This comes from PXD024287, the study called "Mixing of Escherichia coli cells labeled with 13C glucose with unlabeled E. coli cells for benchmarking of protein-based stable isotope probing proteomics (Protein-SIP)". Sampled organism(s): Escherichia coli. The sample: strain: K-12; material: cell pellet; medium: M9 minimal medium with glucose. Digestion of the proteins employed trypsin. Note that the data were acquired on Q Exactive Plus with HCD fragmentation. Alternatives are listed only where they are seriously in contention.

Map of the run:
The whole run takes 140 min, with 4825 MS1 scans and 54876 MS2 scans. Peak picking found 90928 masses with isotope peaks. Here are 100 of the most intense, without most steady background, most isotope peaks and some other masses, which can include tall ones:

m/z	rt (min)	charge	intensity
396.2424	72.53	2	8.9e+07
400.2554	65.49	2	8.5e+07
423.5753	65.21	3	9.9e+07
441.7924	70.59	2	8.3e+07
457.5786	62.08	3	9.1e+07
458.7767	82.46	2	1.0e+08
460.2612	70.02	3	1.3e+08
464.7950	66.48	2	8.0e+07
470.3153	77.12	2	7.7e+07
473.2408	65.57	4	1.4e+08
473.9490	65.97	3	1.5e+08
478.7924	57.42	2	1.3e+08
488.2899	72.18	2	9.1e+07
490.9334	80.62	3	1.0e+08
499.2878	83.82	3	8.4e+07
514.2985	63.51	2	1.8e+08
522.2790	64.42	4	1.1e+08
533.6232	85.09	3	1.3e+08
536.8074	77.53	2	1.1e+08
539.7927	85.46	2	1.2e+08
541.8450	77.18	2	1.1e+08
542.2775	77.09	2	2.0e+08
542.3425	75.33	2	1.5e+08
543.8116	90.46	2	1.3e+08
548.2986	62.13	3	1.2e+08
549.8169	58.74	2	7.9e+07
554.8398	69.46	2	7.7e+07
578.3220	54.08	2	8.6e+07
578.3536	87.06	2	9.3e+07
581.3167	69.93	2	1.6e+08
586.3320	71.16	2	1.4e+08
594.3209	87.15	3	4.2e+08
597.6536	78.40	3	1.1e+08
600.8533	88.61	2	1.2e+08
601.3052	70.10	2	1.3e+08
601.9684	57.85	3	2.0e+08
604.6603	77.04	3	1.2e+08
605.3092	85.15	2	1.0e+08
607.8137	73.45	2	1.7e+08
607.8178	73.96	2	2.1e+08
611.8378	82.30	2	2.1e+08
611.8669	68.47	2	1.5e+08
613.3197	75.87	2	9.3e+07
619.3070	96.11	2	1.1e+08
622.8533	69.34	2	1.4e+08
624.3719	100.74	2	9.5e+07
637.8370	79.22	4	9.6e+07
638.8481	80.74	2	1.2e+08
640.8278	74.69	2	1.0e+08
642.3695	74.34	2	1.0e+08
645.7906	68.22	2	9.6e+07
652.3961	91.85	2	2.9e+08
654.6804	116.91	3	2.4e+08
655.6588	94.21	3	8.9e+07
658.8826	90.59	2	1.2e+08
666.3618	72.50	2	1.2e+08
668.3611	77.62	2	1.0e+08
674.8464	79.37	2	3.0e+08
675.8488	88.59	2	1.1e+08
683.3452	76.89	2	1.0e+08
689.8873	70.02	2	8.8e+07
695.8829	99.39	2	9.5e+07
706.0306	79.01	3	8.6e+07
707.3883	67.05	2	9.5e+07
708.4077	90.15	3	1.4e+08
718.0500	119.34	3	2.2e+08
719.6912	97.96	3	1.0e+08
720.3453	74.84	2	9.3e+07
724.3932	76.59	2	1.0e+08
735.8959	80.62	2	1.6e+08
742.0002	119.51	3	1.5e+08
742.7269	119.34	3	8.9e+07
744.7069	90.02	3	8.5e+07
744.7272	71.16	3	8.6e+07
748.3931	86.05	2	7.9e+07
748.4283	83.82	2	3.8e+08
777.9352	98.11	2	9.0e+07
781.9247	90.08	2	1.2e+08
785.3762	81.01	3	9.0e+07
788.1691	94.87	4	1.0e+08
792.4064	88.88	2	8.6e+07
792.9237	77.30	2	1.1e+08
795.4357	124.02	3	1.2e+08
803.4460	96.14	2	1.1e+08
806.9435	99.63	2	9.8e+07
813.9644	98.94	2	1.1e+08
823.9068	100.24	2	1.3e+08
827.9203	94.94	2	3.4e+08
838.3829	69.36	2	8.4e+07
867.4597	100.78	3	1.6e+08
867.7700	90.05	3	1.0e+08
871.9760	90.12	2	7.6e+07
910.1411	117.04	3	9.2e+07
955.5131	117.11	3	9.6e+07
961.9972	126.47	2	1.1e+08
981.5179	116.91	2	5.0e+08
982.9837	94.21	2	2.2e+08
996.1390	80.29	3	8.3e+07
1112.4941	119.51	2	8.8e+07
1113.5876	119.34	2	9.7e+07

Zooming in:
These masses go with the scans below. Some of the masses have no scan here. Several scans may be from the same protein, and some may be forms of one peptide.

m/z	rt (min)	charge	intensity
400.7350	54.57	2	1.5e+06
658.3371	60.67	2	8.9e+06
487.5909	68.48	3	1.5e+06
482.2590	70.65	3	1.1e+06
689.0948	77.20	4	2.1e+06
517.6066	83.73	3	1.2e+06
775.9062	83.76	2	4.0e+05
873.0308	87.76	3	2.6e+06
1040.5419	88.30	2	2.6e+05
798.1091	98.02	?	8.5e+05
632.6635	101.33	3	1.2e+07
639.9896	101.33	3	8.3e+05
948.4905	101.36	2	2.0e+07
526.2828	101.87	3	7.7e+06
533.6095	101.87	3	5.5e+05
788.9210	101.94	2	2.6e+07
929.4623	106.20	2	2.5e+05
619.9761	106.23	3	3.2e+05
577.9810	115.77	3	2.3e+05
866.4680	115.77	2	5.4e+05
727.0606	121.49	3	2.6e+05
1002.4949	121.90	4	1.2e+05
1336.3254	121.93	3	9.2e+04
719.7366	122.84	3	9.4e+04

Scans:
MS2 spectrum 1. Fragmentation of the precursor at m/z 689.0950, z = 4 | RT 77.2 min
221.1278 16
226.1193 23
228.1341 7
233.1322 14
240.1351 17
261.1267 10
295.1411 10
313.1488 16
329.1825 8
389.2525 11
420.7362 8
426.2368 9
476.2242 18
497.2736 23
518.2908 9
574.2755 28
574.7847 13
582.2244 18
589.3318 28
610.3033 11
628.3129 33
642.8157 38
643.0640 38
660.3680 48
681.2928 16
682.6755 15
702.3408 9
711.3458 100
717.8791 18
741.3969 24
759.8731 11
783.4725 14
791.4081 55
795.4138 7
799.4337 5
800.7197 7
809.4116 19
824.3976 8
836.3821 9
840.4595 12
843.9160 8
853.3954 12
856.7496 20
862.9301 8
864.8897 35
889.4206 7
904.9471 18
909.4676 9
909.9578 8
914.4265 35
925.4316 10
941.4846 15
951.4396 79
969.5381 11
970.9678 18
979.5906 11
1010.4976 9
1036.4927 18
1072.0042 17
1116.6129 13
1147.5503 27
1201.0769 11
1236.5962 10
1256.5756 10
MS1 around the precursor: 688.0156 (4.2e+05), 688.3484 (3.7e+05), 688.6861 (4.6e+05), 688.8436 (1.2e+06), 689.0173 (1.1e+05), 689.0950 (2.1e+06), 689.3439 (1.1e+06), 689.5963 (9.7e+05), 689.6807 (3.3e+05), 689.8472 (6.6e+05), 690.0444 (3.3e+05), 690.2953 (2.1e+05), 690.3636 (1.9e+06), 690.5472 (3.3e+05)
Assigned peaks: none made
Peptide candidates: unassigned

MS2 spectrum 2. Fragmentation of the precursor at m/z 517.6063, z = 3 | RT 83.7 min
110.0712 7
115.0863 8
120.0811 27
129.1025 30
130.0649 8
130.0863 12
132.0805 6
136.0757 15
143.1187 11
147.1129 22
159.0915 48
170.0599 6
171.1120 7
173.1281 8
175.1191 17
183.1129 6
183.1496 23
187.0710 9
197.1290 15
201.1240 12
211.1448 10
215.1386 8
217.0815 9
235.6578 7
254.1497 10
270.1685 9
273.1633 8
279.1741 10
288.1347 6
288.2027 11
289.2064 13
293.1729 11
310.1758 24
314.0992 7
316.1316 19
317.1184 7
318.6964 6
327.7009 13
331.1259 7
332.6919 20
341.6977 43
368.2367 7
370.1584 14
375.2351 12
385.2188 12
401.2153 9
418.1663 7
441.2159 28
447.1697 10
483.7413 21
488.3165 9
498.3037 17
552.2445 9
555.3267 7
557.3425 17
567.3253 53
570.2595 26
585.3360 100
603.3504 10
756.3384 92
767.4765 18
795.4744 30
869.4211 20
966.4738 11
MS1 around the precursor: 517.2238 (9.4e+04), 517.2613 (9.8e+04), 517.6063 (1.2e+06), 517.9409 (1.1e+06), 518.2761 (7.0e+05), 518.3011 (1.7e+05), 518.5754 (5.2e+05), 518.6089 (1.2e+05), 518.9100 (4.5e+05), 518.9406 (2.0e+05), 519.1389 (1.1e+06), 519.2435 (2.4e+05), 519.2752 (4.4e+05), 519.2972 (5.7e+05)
Assigned peaks: 129.1025 is y(1)-H2O, 130.0863 is y(1)-NH3, 136.0757 is Y immonium, 147.1129 is y(1), 159.0915 is W immonium, 173.1281 is int(LS-CO), 183.1129 is int(LS-H2O), 183.1496 is int(PL-CO), 201.1240 is int(LS), 211.1448 is int(PL), 288.1347 is int(WE-CO), 293.1729 is b(5)^2, 310.1758 is y(2), 316.1316 is int(WE), 332.6919 is b(6)-H2O^2, 341.6977 is b(6)^2, 370.1584 is y(5)-NH3^2, 385.2188 is b(3), 441.2159 is y(3), 447.1697 is int(WEM), 483.7413 is y(7)^2, 498.3037 is b(4), 552.2445 is y(4)-H2O, 557.3425 is a(5), 567.3253 is b(5)-H2O, 570.2595 is y(4), 585.3360 is b(5), 756.3384 is y(5), 767.4765 is a(7), 795.4744 is b(7), 869.4211 is y(6), 966.4738 is y(7)
Peptide candidates:
1. LRDLSPLWEMYK | 99%
From: Cysteine desulfurase IscS (iscS, P0A6B9)

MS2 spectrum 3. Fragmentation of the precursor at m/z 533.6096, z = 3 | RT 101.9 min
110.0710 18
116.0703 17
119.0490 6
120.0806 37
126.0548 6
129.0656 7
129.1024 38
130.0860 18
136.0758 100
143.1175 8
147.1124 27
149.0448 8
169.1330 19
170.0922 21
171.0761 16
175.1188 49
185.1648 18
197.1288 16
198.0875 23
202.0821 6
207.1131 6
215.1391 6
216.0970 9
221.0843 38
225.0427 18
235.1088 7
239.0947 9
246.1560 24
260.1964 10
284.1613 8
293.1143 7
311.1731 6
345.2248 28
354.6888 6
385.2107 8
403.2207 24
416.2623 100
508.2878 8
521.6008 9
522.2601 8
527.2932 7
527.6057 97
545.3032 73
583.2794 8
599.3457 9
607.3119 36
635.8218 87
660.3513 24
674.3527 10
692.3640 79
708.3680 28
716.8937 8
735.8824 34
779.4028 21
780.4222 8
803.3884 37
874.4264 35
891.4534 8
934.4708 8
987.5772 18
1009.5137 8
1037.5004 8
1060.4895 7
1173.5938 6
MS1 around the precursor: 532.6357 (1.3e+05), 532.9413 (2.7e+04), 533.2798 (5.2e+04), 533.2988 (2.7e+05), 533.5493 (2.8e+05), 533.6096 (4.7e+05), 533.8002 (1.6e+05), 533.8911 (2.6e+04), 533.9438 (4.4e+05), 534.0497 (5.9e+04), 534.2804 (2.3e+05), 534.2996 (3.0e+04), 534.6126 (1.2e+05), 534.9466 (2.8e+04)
Assigned peaks: 136.0758 is Y immonium, 175.1188 is y(1), 198.0875 is b(2)-H2O, 207.1131 is int(AY-CO), 216.0970 is b(2), 235.1088 is int(AY), 246.1560 is y(2), 293.1143 is int(YE), 311.1731 is b(3)-H2O, 345.2248 is y(3), 354.6888 is y(6)^2, 416.2623 is y(4), 522.2601 is y(9)^2, 527.2932 is y(5)-H2O, 527.6057 is parent-H2O^3, 545.3032 is y(5), 607.3119 is y(11)^2, 635.8218 is y(12)^2, 692.3640 is y(13)^2, 708.3680 is y(6), 735.8824 is y(14)^2, 779.4028 is y(7), 803.3884 is b(8)-NH3, 874.4264 is b(9)-NH3, 891.4534 is b(9), 1037.5004 is b(10)-NH3
Peptide candidates:
1. QSLGGLIEAYEAVAR with a sodium ion in place of a proton (+21.982 Da); the site is not settled | 90%
From: Phosphoribosylaminoimidazole-succinocarboxamide synthase (purC, P0A7D9)

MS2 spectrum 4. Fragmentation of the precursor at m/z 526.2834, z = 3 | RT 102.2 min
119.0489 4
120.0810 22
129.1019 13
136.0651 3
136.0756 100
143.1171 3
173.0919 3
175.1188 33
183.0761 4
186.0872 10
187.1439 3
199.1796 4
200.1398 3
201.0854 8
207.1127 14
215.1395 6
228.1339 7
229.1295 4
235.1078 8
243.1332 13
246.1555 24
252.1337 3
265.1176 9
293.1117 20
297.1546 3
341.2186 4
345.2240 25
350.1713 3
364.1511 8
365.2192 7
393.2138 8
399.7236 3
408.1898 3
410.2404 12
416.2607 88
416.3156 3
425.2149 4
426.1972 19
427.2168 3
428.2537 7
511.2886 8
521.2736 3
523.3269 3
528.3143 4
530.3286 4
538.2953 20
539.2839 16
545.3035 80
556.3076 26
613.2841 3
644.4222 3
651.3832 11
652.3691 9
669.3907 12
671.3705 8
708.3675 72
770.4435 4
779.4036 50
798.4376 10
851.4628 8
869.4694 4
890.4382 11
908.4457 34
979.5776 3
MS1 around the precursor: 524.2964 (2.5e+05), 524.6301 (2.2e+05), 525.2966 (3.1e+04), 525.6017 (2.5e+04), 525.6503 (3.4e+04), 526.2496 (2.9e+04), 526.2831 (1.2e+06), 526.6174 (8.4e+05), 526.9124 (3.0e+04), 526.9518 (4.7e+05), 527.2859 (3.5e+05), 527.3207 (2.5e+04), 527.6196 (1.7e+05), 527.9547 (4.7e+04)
Relative to scan 3, the neutral mass is about 21.98 Da lighter. Shared peaks include scan 3's y(1), y(2), y(3), y(4), y(5), y(6) and y(7). Moved by the same mass: scan 3's b(9) to 869.4694.
Assigned peaks: 136.0756 is Y immonium, 173.0919 is int(EA-CO), 175.1188 is y(1), 183.0761 is int(EA-H2O), 201.0854 is int(EA), 207.1127 is int(AY-CO), 215.1395 is int(IE-CO), 228.1339 is int(LGG), 229.1295 is y(2)-NH3, 235.1078 is int(AY), 243.1332 is int(IE), 246.1555 is y(2), 265.1176 is int(YE-CO), 293.1117 is int(YE), 341.2186 is int(LGGL), 345.2240 is y(3), 364.1511 is int(EAY), 416.2607 is y(4), 425.2149 is b(5)-H2O, 426.1972 is b(5)-NH3, 528.3143 is a(6), 538.2953 is b(6)-H2O, 539.2839 is b(6)-NH3, 545.3035 is y(5), 556.3076 is b(6), 651.3832 is b(7)-H2O, 652.3691 is b(7)-NH3, 669.3907 is b(7), 708.3675 is y(6), 770.4435 is a(8), 779.4036 is y(7), 798.4376 is b(8), 851.4628 is b(9)-H2O, 869.4694 is b(9), 890.4382 is y(8)-H2O, 908.4457 is y(8)
Peptide candidates:
1. QSLGGLIEAYEAVAR | 99%
From: Phosphoribosylaminoimidazole-succinocarboxamide synthase (purC, P0A7D9)

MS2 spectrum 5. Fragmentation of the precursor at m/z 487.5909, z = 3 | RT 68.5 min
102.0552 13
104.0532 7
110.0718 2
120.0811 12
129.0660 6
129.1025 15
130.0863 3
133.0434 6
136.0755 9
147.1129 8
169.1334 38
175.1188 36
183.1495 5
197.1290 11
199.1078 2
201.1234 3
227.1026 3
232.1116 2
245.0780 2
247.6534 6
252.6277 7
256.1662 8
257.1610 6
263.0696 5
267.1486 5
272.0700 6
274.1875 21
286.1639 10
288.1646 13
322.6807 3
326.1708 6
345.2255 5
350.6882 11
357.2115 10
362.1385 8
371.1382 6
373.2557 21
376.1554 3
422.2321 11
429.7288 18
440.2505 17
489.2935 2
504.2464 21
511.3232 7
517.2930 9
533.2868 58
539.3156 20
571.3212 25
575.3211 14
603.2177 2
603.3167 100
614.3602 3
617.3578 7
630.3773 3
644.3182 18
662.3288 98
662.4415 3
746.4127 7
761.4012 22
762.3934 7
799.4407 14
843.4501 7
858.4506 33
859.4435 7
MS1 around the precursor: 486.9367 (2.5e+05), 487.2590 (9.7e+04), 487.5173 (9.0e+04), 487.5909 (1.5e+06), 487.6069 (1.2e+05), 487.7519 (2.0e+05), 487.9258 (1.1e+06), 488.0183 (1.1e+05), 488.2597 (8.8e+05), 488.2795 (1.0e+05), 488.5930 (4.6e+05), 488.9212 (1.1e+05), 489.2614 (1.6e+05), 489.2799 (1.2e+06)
Assigned peaks: 102.0552 is E immonium, 104.0532 is M immonium, 133.0434 is C(cam) immonium, 169.1334 is int(VP-CO), 175.1188 is y(1), 197.1290 is int(VP), 252.6277 is b(4)^2, 257.1610 is y(2)-NH3, 263.0696 is int(DM[Oxidation]), 267.1486 is y(4)^2, 274.1875 is y(2), 326.1708 is int(PVE), 350.6882 is b(6)^2, 357.2115 is b(3), 362.1385 is int(DM[Oxidation]V), 373.2557 is y(3), 376.1554 is int(LDM[Oxidation]), 429.7288 is y(7)^2, 440.2505 is b(4)-CH4SO, 504.2464 is b(4), 533.2868 is y(4), 539.3156 is b(5)-CH4SO, 575.3211 is a(5), 603.3167 is b(5), 644.3182 is y(5)-H2O, 662.3288 is y(5), 761.4012 is y(6), 799.4407 is b(7), 858.4506 is y(7)
Peptide candidates:
1. KLDM[Oxidation]VPVEC[Carbamidomethyl]VVR | 99%
From: Phosphoribosylaminoimidazole-succinocarboxamide synthase (purC, P0A7D9)

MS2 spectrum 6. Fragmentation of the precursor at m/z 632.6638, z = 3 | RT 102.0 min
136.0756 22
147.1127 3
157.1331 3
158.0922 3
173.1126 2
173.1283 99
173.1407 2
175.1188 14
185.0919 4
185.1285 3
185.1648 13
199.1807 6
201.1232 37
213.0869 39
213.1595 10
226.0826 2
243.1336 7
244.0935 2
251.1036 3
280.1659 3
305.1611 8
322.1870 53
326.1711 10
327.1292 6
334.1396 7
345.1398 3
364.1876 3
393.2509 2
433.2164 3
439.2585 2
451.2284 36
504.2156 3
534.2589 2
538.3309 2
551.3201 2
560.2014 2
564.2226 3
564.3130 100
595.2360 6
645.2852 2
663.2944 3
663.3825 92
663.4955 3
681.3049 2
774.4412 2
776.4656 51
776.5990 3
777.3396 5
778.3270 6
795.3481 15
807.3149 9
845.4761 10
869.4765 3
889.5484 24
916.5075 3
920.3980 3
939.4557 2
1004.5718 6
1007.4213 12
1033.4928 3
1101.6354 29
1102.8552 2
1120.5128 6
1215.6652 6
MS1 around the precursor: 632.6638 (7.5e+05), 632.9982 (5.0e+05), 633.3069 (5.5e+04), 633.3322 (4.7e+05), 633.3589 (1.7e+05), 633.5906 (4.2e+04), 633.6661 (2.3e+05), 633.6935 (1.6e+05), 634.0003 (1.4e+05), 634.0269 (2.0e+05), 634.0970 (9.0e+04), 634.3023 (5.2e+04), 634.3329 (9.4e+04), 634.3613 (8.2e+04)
Assigned peaks: 136.0756 is Y immonium, 158.0922 is y(1)-NH3, 173.1283 is a(2), 175.1188 is y(1), 185.0919 is int(PD-CO), 185.1648 is int(LV-CO), 201.1232 is b(2), 213.0869 is int(PD), 213.1595 is int(LV), 226.0826 is int(EN-H2O), 243.1336 is int(LE), 244.0935 is int(EN), 251.1036 is int(YS), 305.1611 is y(2)-NH3, 322.1870 is y(2), 326.1711 is int(PDL), 327.1292 is int(NPD), 345.1398 is int(TEN), 364.1876 is b(3), 433.2164 is y(3)-H2O, 451.2284 is y(3), 534.2589 is b(5)-H2O, 551.3201 is y(9)^2, 564.3130 is y(4), 663.2944 is b(6)-H2O, 663.3825 is y(5), 681.3049 is b(6), 776.4656 is y(6), 777.3396 is b(7)-H2O, 778.3270 is b(7)-NH3, 795.3481 is b(7), 889.5484 is y(7), 1004.5718 is y(8), 1007.4213 is b(9), 1101.6354 is y(9), 1120.5128 is b(10), 1215.6652 is y(10)
Peptide candidates:
1. TVYSTENPDLLVLEFR | 99%
From: Phosphoribosylaminoimidazole-succinocarboxamide synthase (purC, P0A7D9)

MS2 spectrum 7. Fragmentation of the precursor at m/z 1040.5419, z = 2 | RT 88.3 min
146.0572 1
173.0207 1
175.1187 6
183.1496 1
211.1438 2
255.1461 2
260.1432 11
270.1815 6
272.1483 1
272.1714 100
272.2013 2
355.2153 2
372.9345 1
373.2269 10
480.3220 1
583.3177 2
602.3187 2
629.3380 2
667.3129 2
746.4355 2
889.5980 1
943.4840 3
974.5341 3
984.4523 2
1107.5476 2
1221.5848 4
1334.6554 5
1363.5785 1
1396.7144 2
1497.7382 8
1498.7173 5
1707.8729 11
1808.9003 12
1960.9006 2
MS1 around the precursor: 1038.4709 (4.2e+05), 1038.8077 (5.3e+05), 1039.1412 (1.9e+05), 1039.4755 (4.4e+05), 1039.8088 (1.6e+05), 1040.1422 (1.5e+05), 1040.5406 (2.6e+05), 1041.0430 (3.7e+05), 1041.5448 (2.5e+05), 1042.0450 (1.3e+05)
Assigned peaks: 175.1187 is y(1), 183.1496 is int(LP-CO), 211.1438 is int(LP), 255.1461 is y(2)-NH3, 260.1432 is b(2), 272.1714 is y(2), 355.2153 is b(3)-H2O, 373.2269 is b(3), 583.3177 is y(5), 602.3187 is int(PIYLD), 746.4355 is b(6), 943.4840 is y(9), 974.5341 is b(8), 1221.5848 is y(11), 1334.6554 is y(12), 1396.7144 is b(12), 1707.8729 is y(15), 1808.9003 is b(16)
Peptide candidates:
1. MKLPIYLDYSATTPVDPR | 99%
From: Cysteine desulfurase IscS (iscS, P0A6B9)

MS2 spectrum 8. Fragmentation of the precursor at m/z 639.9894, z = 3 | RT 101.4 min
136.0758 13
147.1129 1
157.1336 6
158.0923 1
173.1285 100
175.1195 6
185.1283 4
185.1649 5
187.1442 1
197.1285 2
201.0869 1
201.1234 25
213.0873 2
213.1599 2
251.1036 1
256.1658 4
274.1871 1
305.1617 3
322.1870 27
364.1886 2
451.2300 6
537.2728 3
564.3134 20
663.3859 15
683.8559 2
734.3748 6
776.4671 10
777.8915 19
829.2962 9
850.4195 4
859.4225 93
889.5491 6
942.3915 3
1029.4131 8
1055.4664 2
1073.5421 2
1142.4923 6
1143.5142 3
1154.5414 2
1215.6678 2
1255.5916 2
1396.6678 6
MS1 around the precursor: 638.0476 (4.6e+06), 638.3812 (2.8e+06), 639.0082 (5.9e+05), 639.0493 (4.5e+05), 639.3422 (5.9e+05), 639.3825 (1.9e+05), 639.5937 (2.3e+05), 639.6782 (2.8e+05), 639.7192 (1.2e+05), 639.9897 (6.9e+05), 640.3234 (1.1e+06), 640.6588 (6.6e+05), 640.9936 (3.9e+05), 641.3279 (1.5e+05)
Against scan 6, this peptide measures about 21.98 Da heavier. The peaks in common include that scan's y(1), y(2), y(3), y(4), y(5), y(6), y(7) and y(10). Moved by the same mass: that scan's b(9) to 1029.4131, b(10) to 1142.4923.
Assigned peaks: 136.0758 is Y immonium, 158.0923 is y(1)-NH3, 173.1285 is a(2), 175.1195 is y(1), 185.1649 is int(LV-CO), 201.1234 is b(2), 213.0873 is int(PD), 213.1599 is int(LV), 251.1036 is int(YS), 305.1617 is y(2)-NH3, 322.1870 is y(2), 364.1886 is b(3), 451.2300 is y(3), 564.3134 is y(4), 663.3859 is y(5), 683.8559 is y(11)^2, 734.3748 is y(12)^2, 776.4671 is y(6), 777.8915 is y(13)^2, 850.4195 is y(14)-H2O^2, 859.4225 is y(14)^2, 889.5491 is y(7), 1029.4131 is b(9), 1142.4923 is b(10), 1215.6678 is y(10), 1255.5916 is b(11)
Peptide candidates:
1. TVYSTENPDLLVLEFR with a sodium ion in place of a proton (+21.982 Da); the site is not settled | 90%
From: Phosphoribosylaminoimidazole-succinocarboxamide synthase (purC, P0A7D9)

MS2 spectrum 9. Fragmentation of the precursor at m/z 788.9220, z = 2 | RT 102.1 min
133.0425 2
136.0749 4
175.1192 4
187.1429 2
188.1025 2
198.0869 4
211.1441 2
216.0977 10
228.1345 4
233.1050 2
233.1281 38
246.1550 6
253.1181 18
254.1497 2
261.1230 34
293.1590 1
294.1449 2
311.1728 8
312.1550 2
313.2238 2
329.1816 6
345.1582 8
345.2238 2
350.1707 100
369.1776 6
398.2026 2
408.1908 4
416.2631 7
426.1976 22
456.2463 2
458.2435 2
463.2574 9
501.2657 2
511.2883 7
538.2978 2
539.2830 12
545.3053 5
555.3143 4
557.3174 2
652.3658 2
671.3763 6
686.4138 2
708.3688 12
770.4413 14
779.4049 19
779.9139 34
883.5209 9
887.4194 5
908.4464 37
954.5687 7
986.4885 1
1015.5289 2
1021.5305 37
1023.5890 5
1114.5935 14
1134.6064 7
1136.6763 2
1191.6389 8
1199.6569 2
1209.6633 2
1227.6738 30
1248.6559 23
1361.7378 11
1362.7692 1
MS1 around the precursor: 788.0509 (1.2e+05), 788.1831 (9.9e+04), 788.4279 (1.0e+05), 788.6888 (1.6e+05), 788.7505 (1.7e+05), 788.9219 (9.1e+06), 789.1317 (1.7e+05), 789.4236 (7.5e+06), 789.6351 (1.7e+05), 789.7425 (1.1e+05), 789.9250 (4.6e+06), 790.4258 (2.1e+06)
The same neutral mass as scan 4, in a different charge state and at about the same time. The peaks in common include scan 4's y(1), y(2), y(3), y(4), y(5), y(6), y(7) and y(8).
Assigned peaks: 136.0749 is Y immonium, 175.1192 is y(1), 188.1025 is a(2), 198.0869 is b(2)-H2O, 216.0977 is b(2), 228.1345 is int(LGG), 246.1550 is y(2), 311.1728 is b(3)-H2O, 312.1550 is b(3)-NH3, 329.1816 is b(3), 345.2238 is y(3), 369.1776 is b(4)-NH3, 416.2631 is y(4), 426.1976 is b(5)-NH3, 538.2978 is b(6)-H2O, 539.2830 is b(6)-NH3, 545.3053 is y(5), 652.3658 is b(7)-NH3, 708.3688 is y(6), 779.4049 is y(7), 779.9139 is parent-H2O^2, 908.4464 is y(8), 1021.5305 is y(9), 1134.6064 is y(10), 1191.6389 is y(11), 1248.6559 is y(12), 1361.7378 is y(13)
Peptide candidates:
1. QSLGGLIEAYEAVAR | 99%
From: Phosphoribosylaminoimidazole-succinocarboxamide synthase (purC, P0A7D9)

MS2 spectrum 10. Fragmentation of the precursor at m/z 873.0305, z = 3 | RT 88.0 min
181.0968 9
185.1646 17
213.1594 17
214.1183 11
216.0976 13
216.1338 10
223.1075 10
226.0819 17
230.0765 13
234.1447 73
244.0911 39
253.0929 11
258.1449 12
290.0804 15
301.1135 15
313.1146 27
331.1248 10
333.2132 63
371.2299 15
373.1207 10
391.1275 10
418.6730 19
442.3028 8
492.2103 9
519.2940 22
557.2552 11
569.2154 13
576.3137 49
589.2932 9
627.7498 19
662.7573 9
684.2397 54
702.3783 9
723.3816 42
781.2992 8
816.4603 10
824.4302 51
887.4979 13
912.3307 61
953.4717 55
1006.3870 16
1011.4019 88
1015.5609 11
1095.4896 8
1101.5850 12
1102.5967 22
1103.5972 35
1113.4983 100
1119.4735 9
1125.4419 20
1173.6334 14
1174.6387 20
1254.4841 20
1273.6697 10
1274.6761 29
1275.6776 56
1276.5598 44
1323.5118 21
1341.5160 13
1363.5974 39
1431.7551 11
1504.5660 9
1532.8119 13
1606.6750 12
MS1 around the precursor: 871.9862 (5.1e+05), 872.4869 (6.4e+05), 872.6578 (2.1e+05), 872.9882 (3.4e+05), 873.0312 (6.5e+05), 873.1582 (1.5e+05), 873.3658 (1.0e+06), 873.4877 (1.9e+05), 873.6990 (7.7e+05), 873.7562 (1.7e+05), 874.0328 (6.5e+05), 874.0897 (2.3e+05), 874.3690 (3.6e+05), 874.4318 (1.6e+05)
Assigned peaks: 214.1183 is int(VN), 216.0976 is int(NE-CO), 216.1338 is y(2)-H2O, 226.0819 is int(NE-H2O), 230.0765 is b(2), 234.1447 is y(2), 244.0911 is int(NE), 253.0929 is int(HD), 290.0804 is int(C[Carbamidomethyl]E), 301.1135 is b(3), 313.1146 is int(NES-H2O), 331.1248 is int(NES), 333.2132 is y(3), 391.1275 is int(C[Carbamidomethyl]ET), 519.2940 is y(4), 557.2552 is y(9)^2, 569.2154 is b(5), 576.3137 is y(5), 627.7498 is b(11)^2, 662.7573 is b(12)-NH3^2, 684.2397 is b(6), 723.3816 is y(6), 781.2992 is b(7), 824.4302 is y(7), 912.3307 is b(8), 953.4717 is y(8), 1011.4019 is b(9), 1095.4896 is y(9)-H2O, 1113.4983 is y(9), 1125.4419 is b(10), 1254.4841 is b(11), 1276.5598 is y(10), 1323.5118 is b(12)-H2O, 1341.5160 is b(12), 1363.5974 is y(11), 1504.5660 is b(13), 1606.6750 is y(13)
Peptide candidates:
1. NDAMHDPMVNESYC[Carbamidomethyl]ETFGWVSK | 99%
From: Phosphoribosylaminoimidazole-succinocarboxamide synthase (purC, P0A7D9)
Likely interfering peptide: IVTGVTASQALLDEAVR, charge 2, m/z 871.99; its peaks: 213.1594 is b(2), 371.2299 is b(4), 589.2932 is y(5), 702.3783 is y(6), 1101.5850 is y(10), 1273.6697 is y(12)

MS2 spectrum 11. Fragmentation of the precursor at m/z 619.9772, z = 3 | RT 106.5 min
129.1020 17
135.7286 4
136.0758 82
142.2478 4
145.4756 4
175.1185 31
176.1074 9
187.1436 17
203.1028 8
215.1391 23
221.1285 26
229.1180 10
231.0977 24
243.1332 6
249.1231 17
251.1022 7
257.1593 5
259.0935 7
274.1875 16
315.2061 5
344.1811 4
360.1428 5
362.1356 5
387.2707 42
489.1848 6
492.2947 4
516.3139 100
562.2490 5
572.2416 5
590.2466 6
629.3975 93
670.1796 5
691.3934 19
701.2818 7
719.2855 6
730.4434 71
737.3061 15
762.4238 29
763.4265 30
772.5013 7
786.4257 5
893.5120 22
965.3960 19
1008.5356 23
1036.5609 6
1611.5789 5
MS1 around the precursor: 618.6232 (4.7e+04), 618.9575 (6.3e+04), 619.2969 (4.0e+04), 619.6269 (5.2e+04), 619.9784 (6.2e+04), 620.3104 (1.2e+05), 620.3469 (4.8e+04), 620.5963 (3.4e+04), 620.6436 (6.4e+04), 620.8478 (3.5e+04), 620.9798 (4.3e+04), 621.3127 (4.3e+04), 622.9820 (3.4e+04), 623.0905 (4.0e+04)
Assigned peaks: 136.0758 is Y immonium, 175.1185 is y(1), 187.1436 is int(TI-CO), 203.1028 is int(TT), 215.1391 is int(TI), 221.1285 is a(2), 229.1180 is int(ID), 231.0977 is int(TE), 243.1332 is int(EI), 249.1231 is b(2), 257.1593 is y(2)-NH3, 259.0935 is int(EE), 274.1875 is y(2), 315.2061 is y(5)^2, 344.1811 is int(TIE), 360.1428 is int(TEE), 387.2707 is y(3), 489.1848 is int(TEEE), 516.3139 is y(4), 590.2466 is b(5)-H2O, 629.3975 is y(5), 719.2855 is b(6)-H2O, 730.4434 is y(6), 737.3061 is b(6), 893.5120 is y(7), 1008.5356 is y(8)
Peptide candidates:
1. FTTEEEIDYTIELVR | 99%
From: Cysteine desulfurase IscS (iscS, P0A6B9)

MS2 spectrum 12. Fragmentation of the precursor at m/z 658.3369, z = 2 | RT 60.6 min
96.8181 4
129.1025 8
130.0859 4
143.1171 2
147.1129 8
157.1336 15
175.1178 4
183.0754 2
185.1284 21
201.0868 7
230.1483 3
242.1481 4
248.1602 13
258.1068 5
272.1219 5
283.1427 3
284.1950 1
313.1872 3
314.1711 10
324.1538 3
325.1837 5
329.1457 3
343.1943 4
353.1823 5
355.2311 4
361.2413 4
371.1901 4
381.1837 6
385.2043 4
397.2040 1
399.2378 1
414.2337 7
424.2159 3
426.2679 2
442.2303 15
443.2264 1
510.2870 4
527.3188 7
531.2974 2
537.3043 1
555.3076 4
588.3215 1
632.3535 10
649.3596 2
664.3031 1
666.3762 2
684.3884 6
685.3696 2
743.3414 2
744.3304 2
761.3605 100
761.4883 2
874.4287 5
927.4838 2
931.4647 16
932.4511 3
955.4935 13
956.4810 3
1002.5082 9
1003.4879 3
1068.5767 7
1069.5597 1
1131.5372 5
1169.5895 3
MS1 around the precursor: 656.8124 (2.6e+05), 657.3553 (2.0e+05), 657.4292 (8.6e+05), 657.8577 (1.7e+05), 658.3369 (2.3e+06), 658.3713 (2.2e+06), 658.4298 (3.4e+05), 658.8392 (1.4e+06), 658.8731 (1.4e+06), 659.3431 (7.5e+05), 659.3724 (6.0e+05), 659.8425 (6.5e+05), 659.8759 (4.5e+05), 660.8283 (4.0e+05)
Assigned peaks: 157.1336 is a(2), 175.1178 is y(1), 183.0754 is int(AE-H2O), 185.1284 is b(2), 201.0868 is int(AE), 242.1481 is int(AGI), 258.1068 is int(EAG), 272.1219 is int(AEA), 314.1711 is b(3), 329.1457 is int(AEAG), 371.1901 is int(EAGI), 381.1837 is y(6)^2, 385.2043 is b(4), 414.2337 is a(5), 424.2159 is b(5)-H2O, 442.2303 is b(5), 527.3188 is a(6), 537.3043 is b(6)-H2O, 555.3076 is b(6), 664.3031 is y(5), 743.3414 is y(6)-H2O, 744.3304 is y(6)-NH3, 761.3605 is y(6), 874.4287 is y(7), 931.4647 is y(8), 1002.5082 is y(9), 1131.5372 is y(10)
Peptide candidates:
1. LAEAGIPTQMER | 99%
From: Phosphoribosylaminoimidazole-succinocarboxamide synthase (purC, P0A7D9)
Likely interfering peptide: RGFAVTPPELTK, charge 2, m/z 658.37; its peaks: 147.1129 is y(1), 248.1602 is y(2), 361.2413 is y(3), 632.3535 is b(6), 684.3884 is y(6), 955.4935 is b(9), 1068.5767 is b(10)

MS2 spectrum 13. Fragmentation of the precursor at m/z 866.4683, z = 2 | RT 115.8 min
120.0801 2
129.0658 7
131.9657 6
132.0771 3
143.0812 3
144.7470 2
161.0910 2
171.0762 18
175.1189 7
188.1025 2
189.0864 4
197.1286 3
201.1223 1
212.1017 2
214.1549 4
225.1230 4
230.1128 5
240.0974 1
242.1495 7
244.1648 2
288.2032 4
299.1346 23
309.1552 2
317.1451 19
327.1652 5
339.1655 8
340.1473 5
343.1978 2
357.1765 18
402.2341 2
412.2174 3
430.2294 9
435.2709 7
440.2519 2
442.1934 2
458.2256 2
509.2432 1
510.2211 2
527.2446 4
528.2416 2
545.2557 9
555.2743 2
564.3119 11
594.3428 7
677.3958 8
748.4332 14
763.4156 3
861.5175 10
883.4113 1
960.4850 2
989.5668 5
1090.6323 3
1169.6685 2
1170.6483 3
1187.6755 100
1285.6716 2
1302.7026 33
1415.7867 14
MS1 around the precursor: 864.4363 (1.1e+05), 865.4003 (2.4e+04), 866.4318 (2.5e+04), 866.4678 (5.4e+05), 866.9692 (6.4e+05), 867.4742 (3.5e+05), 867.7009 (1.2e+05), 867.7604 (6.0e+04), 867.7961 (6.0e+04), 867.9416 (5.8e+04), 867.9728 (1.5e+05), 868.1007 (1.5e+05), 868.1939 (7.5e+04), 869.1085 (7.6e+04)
Assigned peaks: 120.0801 is F immonium, 161.0910 is a(2), 171.0762 is b(2)-H2O, 175.1189 is y(1), 189.0864 is b(2), 212.1017 is int(TQ-H2O), 214.1549 is int(QL-CO), 230.1128 is int(TQ), 242.1495 is int(QL), 288.2032 is y(2), 299.1346 is b(3)-H2O, 309.1552 is int(PTQ-H2O), 317.1451 is b(3), 327.1652 is int(PTQ), 343.1978 is int(TQL), 357.1765 is int(QLD), 402.2341 is a(4), 412.2174 is b(4)-H2O, 430.2294 is b(4), 435.2709 is y(3), 440.2519 is int(PTQL), 442.1934 is int(DPTQ), 458.2256 is int(TQLD), 527.2446 is b(5)-H2O, 545.2557 is b(5), 564.3119 is y(4), 594.3428 is y(10)^2, 677.3958 is y(5), 748.4332 is y(6), 763.4156 is y(13)-H2O^2, 861.5175 is y(7), 989.5668 is y(8), 1090.6323 is y(9), 1169.6685 is y(10)-H2O, 1170.6483 is y(10)-NH3, 1187.6755 is y(10), 1285.6716 is y(11)-NH3, 1302.7026 is y(11), 1415.7867 is y(12)
Peptide candidates:
1. STQLDPTQLAIEFLR | 99%
From: Uncharacterized protein YdiH (ydiH, P64477)

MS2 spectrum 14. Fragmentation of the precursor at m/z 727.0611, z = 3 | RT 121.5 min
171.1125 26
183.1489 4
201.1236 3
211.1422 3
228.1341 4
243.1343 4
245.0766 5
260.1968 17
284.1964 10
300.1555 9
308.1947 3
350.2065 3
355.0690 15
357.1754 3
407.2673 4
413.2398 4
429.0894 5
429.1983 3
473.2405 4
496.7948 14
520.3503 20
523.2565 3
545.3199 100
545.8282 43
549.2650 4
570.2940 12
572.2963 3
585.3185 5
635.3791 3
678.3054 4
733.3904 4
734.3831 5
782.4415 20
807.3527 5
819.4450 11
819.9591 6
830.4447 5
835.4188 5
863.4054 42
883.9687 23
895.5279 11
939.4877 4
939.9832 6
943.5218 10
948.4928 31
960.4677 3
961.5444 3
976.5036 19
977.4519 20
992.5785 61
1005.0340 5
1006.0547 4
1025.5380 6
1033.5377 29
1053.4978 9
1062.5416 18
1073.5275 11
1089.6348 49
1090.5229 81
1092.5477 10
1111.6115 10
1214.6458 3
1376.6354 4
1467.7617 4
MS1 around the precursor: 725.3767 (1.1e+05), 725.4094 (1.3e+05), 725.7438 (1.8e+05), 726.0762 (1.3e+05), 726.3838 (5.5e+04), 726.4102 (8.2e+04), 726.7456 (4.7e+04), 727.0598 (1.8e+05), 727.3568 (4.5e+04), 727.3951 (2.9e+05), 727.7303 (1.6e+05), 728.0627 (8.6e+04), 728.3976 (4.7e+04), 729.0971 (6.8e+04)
Assigned peaks: 171.1125 is b(2), 183.1489 is int(PL-CO), 211.1422 is int(PL), 228.1341 is int(LN), 243.1343 is int(IE), 260.1968 is y(2), 284.1964 is b(3), 300.1555 is int(GIE), 308.1947 is int(PPL), 407.2673 is y(3), 413.2398 is b(4), 429.1983 is int(GIEE), 473.2405 is int(PLFD), 496.7948 is y(8)^2, 520.3503 is y(4), 523.2565 is int(FDLF), 545.3199 is y(9)^2, 570.2940 is int(PPLFD), 635.3791 is y(5), 733.3904 is int(PLFDLF), 734.3831 is y(12)^2, 782.4415 is y(6), 819.4450 is y(14)^2, 835.4188 is a(8), 863.4054 is b(8), 883.9687 is y(15)^2, 895.5279 is y(7), 939.4877 is y(16)-H2O^2, 939.9832 is y(16)-NH3^2, 948.4928 is y(16)^2, 976.5036 is b(9), 992.5785 is y(8), 1005.0340 is y(17)^2, 1033.5377 is y(18)^2, 1062.5416 is a(10), 1073.5275 is b(10)-NH3, 1089.6348 is y(9), 1090.5229 is b(10), 1467.7617 is y(12)
Peptide candidates:
1. LGIEEGIELNPPLFDLFLK + a sodium ion in place of a proton (+21.982 Da) (site open) | 90%
From: Phosphoribosylaminoimidazole-succinocarboxamide synthase (purC, P0A7D9)

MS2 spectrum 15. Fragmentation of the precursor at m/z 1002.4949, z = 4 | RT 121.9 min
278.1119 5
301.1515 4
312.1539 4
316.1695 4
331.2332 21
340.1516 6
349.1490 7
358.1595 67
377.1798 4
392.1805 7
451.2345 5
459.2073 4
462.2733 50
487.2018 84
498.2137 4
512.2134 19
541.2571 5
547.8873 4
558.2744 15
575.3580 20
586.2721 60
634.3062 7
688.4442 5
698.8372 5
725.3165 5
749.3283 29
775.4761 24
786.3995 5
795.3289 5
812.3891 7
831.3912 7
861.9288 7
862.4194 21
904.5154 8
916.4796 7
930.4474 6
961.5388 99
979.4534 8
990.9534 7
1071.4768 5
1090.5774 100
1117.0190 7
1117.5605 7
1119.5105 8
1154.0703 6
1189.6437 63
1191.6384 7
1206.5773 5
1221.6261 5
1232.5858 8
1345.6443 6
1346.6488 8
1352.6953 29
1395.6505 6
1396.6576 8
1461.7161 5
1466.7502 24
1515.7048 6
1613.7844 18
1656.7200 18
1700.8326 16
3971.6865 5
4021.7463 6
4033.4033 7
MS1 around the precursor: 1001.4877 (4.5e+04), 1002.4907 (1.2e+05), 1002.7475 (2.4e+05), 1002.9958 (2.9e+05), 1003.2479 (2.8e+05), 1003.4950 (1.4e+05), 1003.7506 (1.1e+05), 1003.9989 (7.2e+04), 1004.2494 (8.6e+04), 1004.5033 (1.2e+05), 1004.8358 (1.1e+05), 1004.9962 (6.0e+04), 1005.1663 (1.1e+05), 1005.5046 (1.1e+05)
Assigned peaks: 278.1119 is int(NY), 301.1515 is int(NVS), 316.1695 is int(IMA), 331.2332 is y(3), 340.1516 is b(3)-H2O, 349.1490 is int(SFN), 358.1595 is b(3), 377.1798 is int(NYV), 392.1805 is int(EVY), 459.2073 is a(4), 462.2733 is y(4), 487.2018 is b(4), 512.2134 is int(SFNY), 558.2744 is a(5), 575.3580 is y(5), 586.2721 is b(5), 688.4442 is y(6), 749.3283 is b(6), 775.4761 is y(7), 862.4194 is b(7), 904.5154 is y(8), 961.5388 is y(9), 990.9534 is b(18)^2, 1090.5774 is y(10), 1154.0703 is b(21)^2, 1189.6437 is y(11), 1352.6953 is y(12), 1466.7502 is y(13), 1656.7200 is b(15), 1700.8326 is y(15)
Peptide candidates:
1. DIEEVYLN[Deamidated]GDLEHGAPNILNVSFNYVEGESLIMALK | 80%
2. anything else | 20%
From: Cysteine desulfurase IscS (iscS, P0A6B9), if the peptide is right

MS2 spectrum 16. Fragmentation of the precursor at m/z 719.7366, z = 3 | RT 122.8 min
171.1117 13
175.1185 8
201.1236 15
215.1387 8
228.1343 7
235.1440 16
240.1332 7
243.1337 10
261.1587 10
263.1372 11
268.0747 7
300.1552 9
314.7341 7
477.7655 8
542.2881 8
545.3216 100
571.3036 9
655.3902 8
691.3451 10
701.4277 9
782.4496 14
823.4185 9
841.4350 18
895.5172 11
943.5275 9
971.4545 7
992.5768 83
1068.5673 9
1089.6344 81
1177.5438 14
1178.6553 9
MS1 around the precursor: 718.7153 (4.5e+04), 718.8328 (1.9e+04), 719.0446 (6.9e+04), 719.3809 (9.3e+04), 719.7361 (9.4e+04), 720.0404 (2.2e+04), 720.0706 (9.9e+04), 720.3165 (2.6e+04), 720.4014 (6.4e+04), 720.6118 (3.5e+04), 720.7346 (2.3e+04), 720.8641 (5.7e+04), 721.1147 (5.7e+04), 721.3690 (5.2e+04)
Against scan 14, this peptide measures about 21.97 Da lighter. Shared peaks include that scan's b(2), y(6), y(7), y(8), y(9) and y(9)^2. Shifted by that mass: that scan's b(8) to 841.4350, b(10) to 1068.5673.
Assigned peaks: 171.1117 is b(2), 215.1387 is int(IE-CO), 228.1343 is int(LN), 243.1337 is int(IE), 261.1587 is int(LF), 300.1552 is int(GIE), 542.2881 is b(5), 545.3216 is y(9)^2, 782.4496 is y(6), 823.4185 is b(8)-H2O, 841.4350 is b(8), 895.5172 is y(7), 992.5768 is y(8), 1068.5673 is b(10), 1089.6344 is y(9)
Peptide candidates:
1. LGIEEGIELNPPLFDLFLK | 90%
From: Phosphoribosylaminoimidazole-succinocarboxamide synthase (purC, P0A7D9)

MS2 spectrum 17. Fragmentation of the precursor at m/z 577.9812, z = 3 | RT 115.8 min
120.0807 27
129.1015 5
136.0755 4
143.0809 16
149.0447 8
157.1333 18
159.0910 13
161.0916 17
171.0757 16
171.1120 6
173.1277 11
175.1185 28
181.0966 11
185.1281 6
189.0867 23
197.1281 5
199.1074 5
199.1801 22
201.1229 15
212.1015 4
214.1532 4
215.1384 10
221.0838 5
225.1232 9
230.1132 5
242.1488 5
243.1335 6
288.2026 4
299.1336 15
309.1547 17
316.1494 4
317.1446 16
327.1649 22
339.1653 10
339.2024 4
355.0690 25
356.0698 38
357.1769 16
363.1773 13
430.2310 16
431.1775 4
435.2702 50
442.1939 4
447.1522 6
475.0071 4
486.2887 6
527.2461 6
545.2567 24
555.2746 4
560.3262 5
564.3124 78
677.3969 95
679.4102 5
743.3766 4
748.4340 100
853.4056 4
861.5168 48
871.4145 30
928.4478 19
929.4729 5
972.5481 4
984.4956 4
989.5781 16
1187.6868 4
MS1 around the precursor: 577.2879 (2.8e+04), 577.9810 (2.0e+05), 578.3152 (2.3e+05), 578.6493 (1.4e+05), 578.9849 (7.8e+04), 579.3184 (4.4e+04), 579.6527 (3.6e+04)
The same neutral mass as scan 13, in a different charge state and at about the same time. The peaks in common include scan 13's y(2), y(3), y(4), y(5), y(6), y(7), y(8) and y(10).
Assigned peaks: 120.0807 is F immonium, 157.1333 is int(LA-CO), 161.0916 is a(2), 171.0757 is b(2)-H2O, 171.1120 is int(PT-CO), 175.1185 is y(1), 181.0966 is int(PT-H2O), 185.1281 is int(LA), 189.0867 is b(2), 199.1074 is int(PT), 212.1015 is int(TQ-H2O), 214.1532 is int(QL-CO), 215.1384 is int(IE-CO), 225.1232 is int(IE-H2O), 230.1132 is int(TQ), 242.1488 is int(QL), 243.1335 is int(IE), 288.2026 is y(2), 299.1336 is b(3)-H2O, 309.1547 is int(PTQ-H2O), 317.1446 is b(3), 327.1649 is int(PTQ), 339.2024 is y(5)^2, 357.1769 is int(QLD), 430.2310 is b(4), 435.2702 is y(3), 442.1939 is int(DPTQ), 486.2887 is y(8)-H2O^2, 527.2461 is b(5)-H2O, 545.2567 is b(5), 564.3124 is y(4), 677.3969 is y(5), 748.4340 is y(6), 853.4056 is b(8)-H2O, 861.5168 is y(7), 871.4145 is b(8), 972.5481 is y(8)-NH3, 984.4956 is b(9), 989.5781 is y(8), 1187.6868 is y(10)
Peptide candidates:
1. STQLDPTQLAIEFLR | 99%
From: Uncharacterized protein YdiH (ydiH, P64477)

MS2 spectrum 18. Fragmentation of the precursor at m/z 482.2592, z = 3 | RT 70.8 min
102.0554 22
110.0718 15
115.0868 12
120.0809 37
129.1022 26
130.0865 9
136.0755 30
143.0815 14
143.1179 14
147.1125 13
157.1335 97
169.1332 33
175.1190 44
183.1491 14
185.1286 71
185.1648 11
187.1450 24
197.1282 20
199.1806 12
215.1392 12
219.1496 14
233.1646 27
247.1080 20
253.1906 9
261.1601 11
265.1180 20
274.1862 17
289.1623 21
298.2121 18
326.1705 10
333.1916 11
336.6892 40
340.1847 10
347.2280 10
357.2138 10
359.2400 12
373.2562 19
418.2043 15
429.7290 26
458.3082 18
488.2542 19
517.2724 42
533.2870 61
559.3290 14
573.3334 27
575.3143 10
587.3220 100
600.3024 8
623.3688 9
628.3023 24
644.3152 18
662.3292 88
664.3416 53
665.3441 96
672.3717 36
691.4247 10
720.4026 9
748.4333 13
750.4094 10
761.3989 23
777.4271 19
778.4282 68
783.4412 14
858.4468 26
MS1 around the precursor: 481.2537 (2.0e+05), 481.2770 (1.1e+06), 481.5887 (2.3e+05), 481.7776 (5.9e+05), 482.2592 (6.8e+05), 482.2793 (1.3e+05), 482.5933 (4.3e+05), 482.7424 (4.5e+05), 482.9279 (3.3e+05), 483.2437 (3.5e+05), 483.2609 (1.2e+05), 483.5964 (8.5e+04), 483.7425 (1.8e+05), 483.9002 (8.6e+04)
Against scan 5, this peptide measures about 16.00 Da lighter. The peaks in common include that scan's y(1), y(2), y(3), y(4), y(5), y(6), y(7) and y(7)^2. Moved by the same mass: that scan's b(4) to 488.2542, b(5) to 587.3220, b(7) to 783.4412.
Assigned peaks: 102.0554 is E immonium, 175.1190 is y(1), 274.1862 is y(2), 326.1705 is int(PVE), 340.1847 is b(3)-NH3, 357.2138 is b(3), 373.2562 is y(3), 429.7290 is y(7)^2, 488.2542 is b(4), 533.2870 is y(4), 559.3290 is a(5), 587.3220 is b(5), 644.3152 is y(5)-H2O, 662.3292 is y(5), 761.3989 is y(6), 783.4412 is b(7), 858.4468 is y(7)
Peptide candidates:
1. KLDMVPVEC[Carbamidomethyl]VVR | 99%
From: Phosphoribosylaminoimidazole-succinocarboxamide synthase (purC, P0A7D9)

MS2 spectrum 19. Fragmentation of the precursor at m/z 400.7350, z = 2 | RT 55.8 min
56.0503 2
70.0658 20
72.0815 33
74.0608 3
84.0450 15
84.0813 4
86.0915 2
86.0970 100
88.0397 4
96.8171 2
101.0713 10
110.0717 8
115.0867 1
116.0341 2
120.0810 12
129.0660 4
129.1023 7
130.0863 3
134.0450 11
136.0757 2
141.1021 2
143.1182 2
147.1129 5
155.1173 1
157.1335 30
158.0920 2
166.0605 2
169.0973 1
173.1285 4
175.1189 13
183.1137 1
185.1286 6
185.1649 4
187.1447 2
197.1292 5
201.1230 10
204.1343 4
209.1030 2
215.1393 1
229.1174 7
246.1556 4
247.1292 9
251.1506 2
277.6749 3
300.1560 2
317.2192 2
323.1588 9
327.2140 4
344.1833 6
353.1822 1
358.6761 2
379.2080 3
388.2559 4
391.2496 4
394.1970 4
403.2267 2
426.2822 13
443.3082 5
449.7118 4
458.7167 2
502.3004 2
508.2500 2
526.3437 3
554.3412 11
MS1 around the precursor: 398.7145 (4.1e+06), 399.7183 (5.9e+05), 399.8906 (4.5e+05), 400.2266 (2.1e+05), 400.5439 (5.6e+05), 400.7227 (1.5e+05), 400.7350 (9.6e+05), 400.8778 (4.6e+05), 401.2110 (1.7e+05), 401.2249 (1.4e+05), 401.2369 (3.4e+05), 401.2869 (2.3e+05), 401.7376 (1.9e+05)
Assigned peaks: 72.0815 is V immonium, 84.0450 is Q-NH3 immonium, 86.0970 is L/I immonium, 88.0397 is D immonium, 101.0713 is Q immonium, 116.0341 is y(1)-H2O, 134.0450 is y(1), 229.1174 is y(2)-H2O, 247.1292 is y(2), 277.6749 is b(5)^2, 327.2140 is b(3), 426.2822 is b(4), 526.3437 is a(5), 554.3412 is b(5)
Peptide candidates:
1. RLGVQLD | 80%
2. anything else | 20%
From: Phosphoribosylaminoimidazole-succinocarboxamide synthase (purC, P0A7D9), if the peptide is right

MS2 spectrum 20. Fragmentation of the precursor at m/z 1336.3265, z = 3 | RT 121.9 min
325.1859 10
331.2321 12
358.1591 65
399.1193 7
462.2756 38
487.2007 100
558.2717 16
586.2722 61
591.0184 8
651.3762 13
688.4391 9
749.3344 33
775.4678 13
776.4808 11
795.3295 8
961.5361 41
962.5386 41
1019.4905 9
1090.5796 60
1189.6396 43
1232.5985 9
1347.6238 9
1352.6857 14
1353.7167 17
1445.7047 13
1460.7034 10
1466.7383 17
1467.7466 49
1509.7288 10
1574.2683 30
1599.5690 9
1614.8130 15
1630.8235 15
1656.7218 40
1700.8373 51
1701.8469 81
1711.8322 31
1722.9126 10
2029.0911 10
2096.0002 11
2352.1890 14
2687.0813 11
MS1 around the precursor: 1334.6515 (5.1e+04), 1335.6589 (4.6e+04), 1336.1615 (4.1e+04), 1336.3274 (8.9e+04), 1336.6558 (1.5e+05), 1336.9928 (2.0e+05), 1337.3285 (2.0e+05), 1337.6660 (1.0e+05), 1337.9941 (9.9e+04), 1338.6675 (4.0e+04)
Assigned peaks: 325.1859 is int(PNI), 331.2321 is y(3), 358.1591 is b(3), 462.2756 is y(4), 487.2007 is b(4), 558.2717 is a(5), 586.2722 is b(5), 651.3762 is int(PNILNV), 688.4391 is y(6), 749.3344 is b(6), 775.4678 is y(7), 961.5361 is y(9), 962.5386 is y(9)+i, 1090.5796 is y(10), 1189.6396 is y(11), 1352.6857 is y(12), 1466.7383 is y(13), 1656.7218 is b(15), 1700.8373 is y(15), 1701.8469 is y(15)+i
Peptide candidates:
1. DIEEVYLN[Deamidated]GDLEHGAPNILNVSFNYVEGESLIMALK | 70%
2. DIEEVYLNGDLEHGAPNILNVSFN[Deamidated]YVEGESLIMALK | 10%
3. anything else | 20%
From: Cysteine desulfurase IscS (iscS, P0A6B9)

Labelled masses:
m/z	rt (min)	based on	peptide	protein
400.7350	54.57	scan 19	RLGVQLD (uncertain)	purC, if the peptide is right
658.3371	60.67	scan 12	LAEAGIPTQMER	purC
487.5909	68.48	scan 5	KLDM[Oxidation]VPVEC[Carbamidomethyl]VVR	purC
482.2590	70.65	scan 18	KLDMVPVEC[Carbamidomethyl]VVR	purC
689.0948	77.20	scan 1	unknown	-
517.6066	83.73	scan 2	LRDLSPLWEMYK	iscS
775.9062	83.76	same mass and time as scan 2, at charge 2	LRDLSPLWEMYK	iscS
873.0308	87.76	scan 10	NDAMHDPMVNESYC[Carbamidomethyl]ETFGWVSK	purC
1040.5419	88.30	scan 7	MKLPIYLDYSATTPVDPR	iscS
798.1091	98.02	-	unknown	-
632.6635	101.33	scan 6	TVYSTENPDLLVLEFR	purC
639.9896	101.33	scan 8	TVYSTENPDLLVLEFR + a sodium ion in place of a proton (+21.982 Da) (site open)	purC
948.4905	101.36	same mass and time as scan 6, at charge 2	TVYSTENPDLLVLEFR	purC
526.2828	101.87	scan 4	QSLGGLIEAYEAVAR	purC
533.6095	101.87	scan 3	QSLGGLIEAYEAVAR with a sodium ion in place of a proton (+21.982 Da); the site is not settled	purC
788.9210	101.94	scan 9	QSLGGLIEAYEAVAR	purC
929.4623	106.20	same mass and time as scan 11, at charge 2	FTTEEEIDYTIELVR	iscS
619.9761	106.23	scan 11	FTTEEEIDYTIELVR	iscS
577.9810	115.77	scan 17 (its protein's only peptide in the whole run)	STQLDPTQLAIEFLR	ydiH (rests on one peptide)
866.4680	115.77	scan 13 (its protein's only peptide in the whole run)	STQLDPTQLAIEFLR	ydiH (rests on one peptide)
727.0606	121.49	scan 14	LGIEEGIELNPPLFDLFLK with a sodium ion in place of a proton (+21.982 Da); the site is not settled	purC
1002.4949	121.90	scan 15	DIEEVYLN[Deamidated]GDLEHGAPNILNVSFNYVEGESLIMALK (uncertain)	iscS, if the peptide is right
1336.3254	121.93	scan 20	DIEEVYLN[Deamidated]GDLEHGAPNILNVSFNYVEGESLIMALK (site uncertain)	iscS
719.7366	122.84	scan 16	LGIEEGIELNPPLFDLFLK	purC

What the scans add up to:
- Scans 2, 7, 11 and 20: 4 peptides of Cysteine desulfurase IscS (iscS, P0A6B9). These scans cover residues 1-18, 283-318, 360-374 and 380-391 of its 404 residues. Scan 15 may belong here too.
- Scans 3, 4, 5, 6, 8, 9, 10, 12, 14, 16 and 18: 6 peptides of Phosphoribosylaminoimidazole-succinocarboxamide synthase (purC, P0A7D9). These scans cover residues 14-29, 61-72, 83-94, 105-145 and 216-230 of its 237 residues. Scan 19 may belong here too.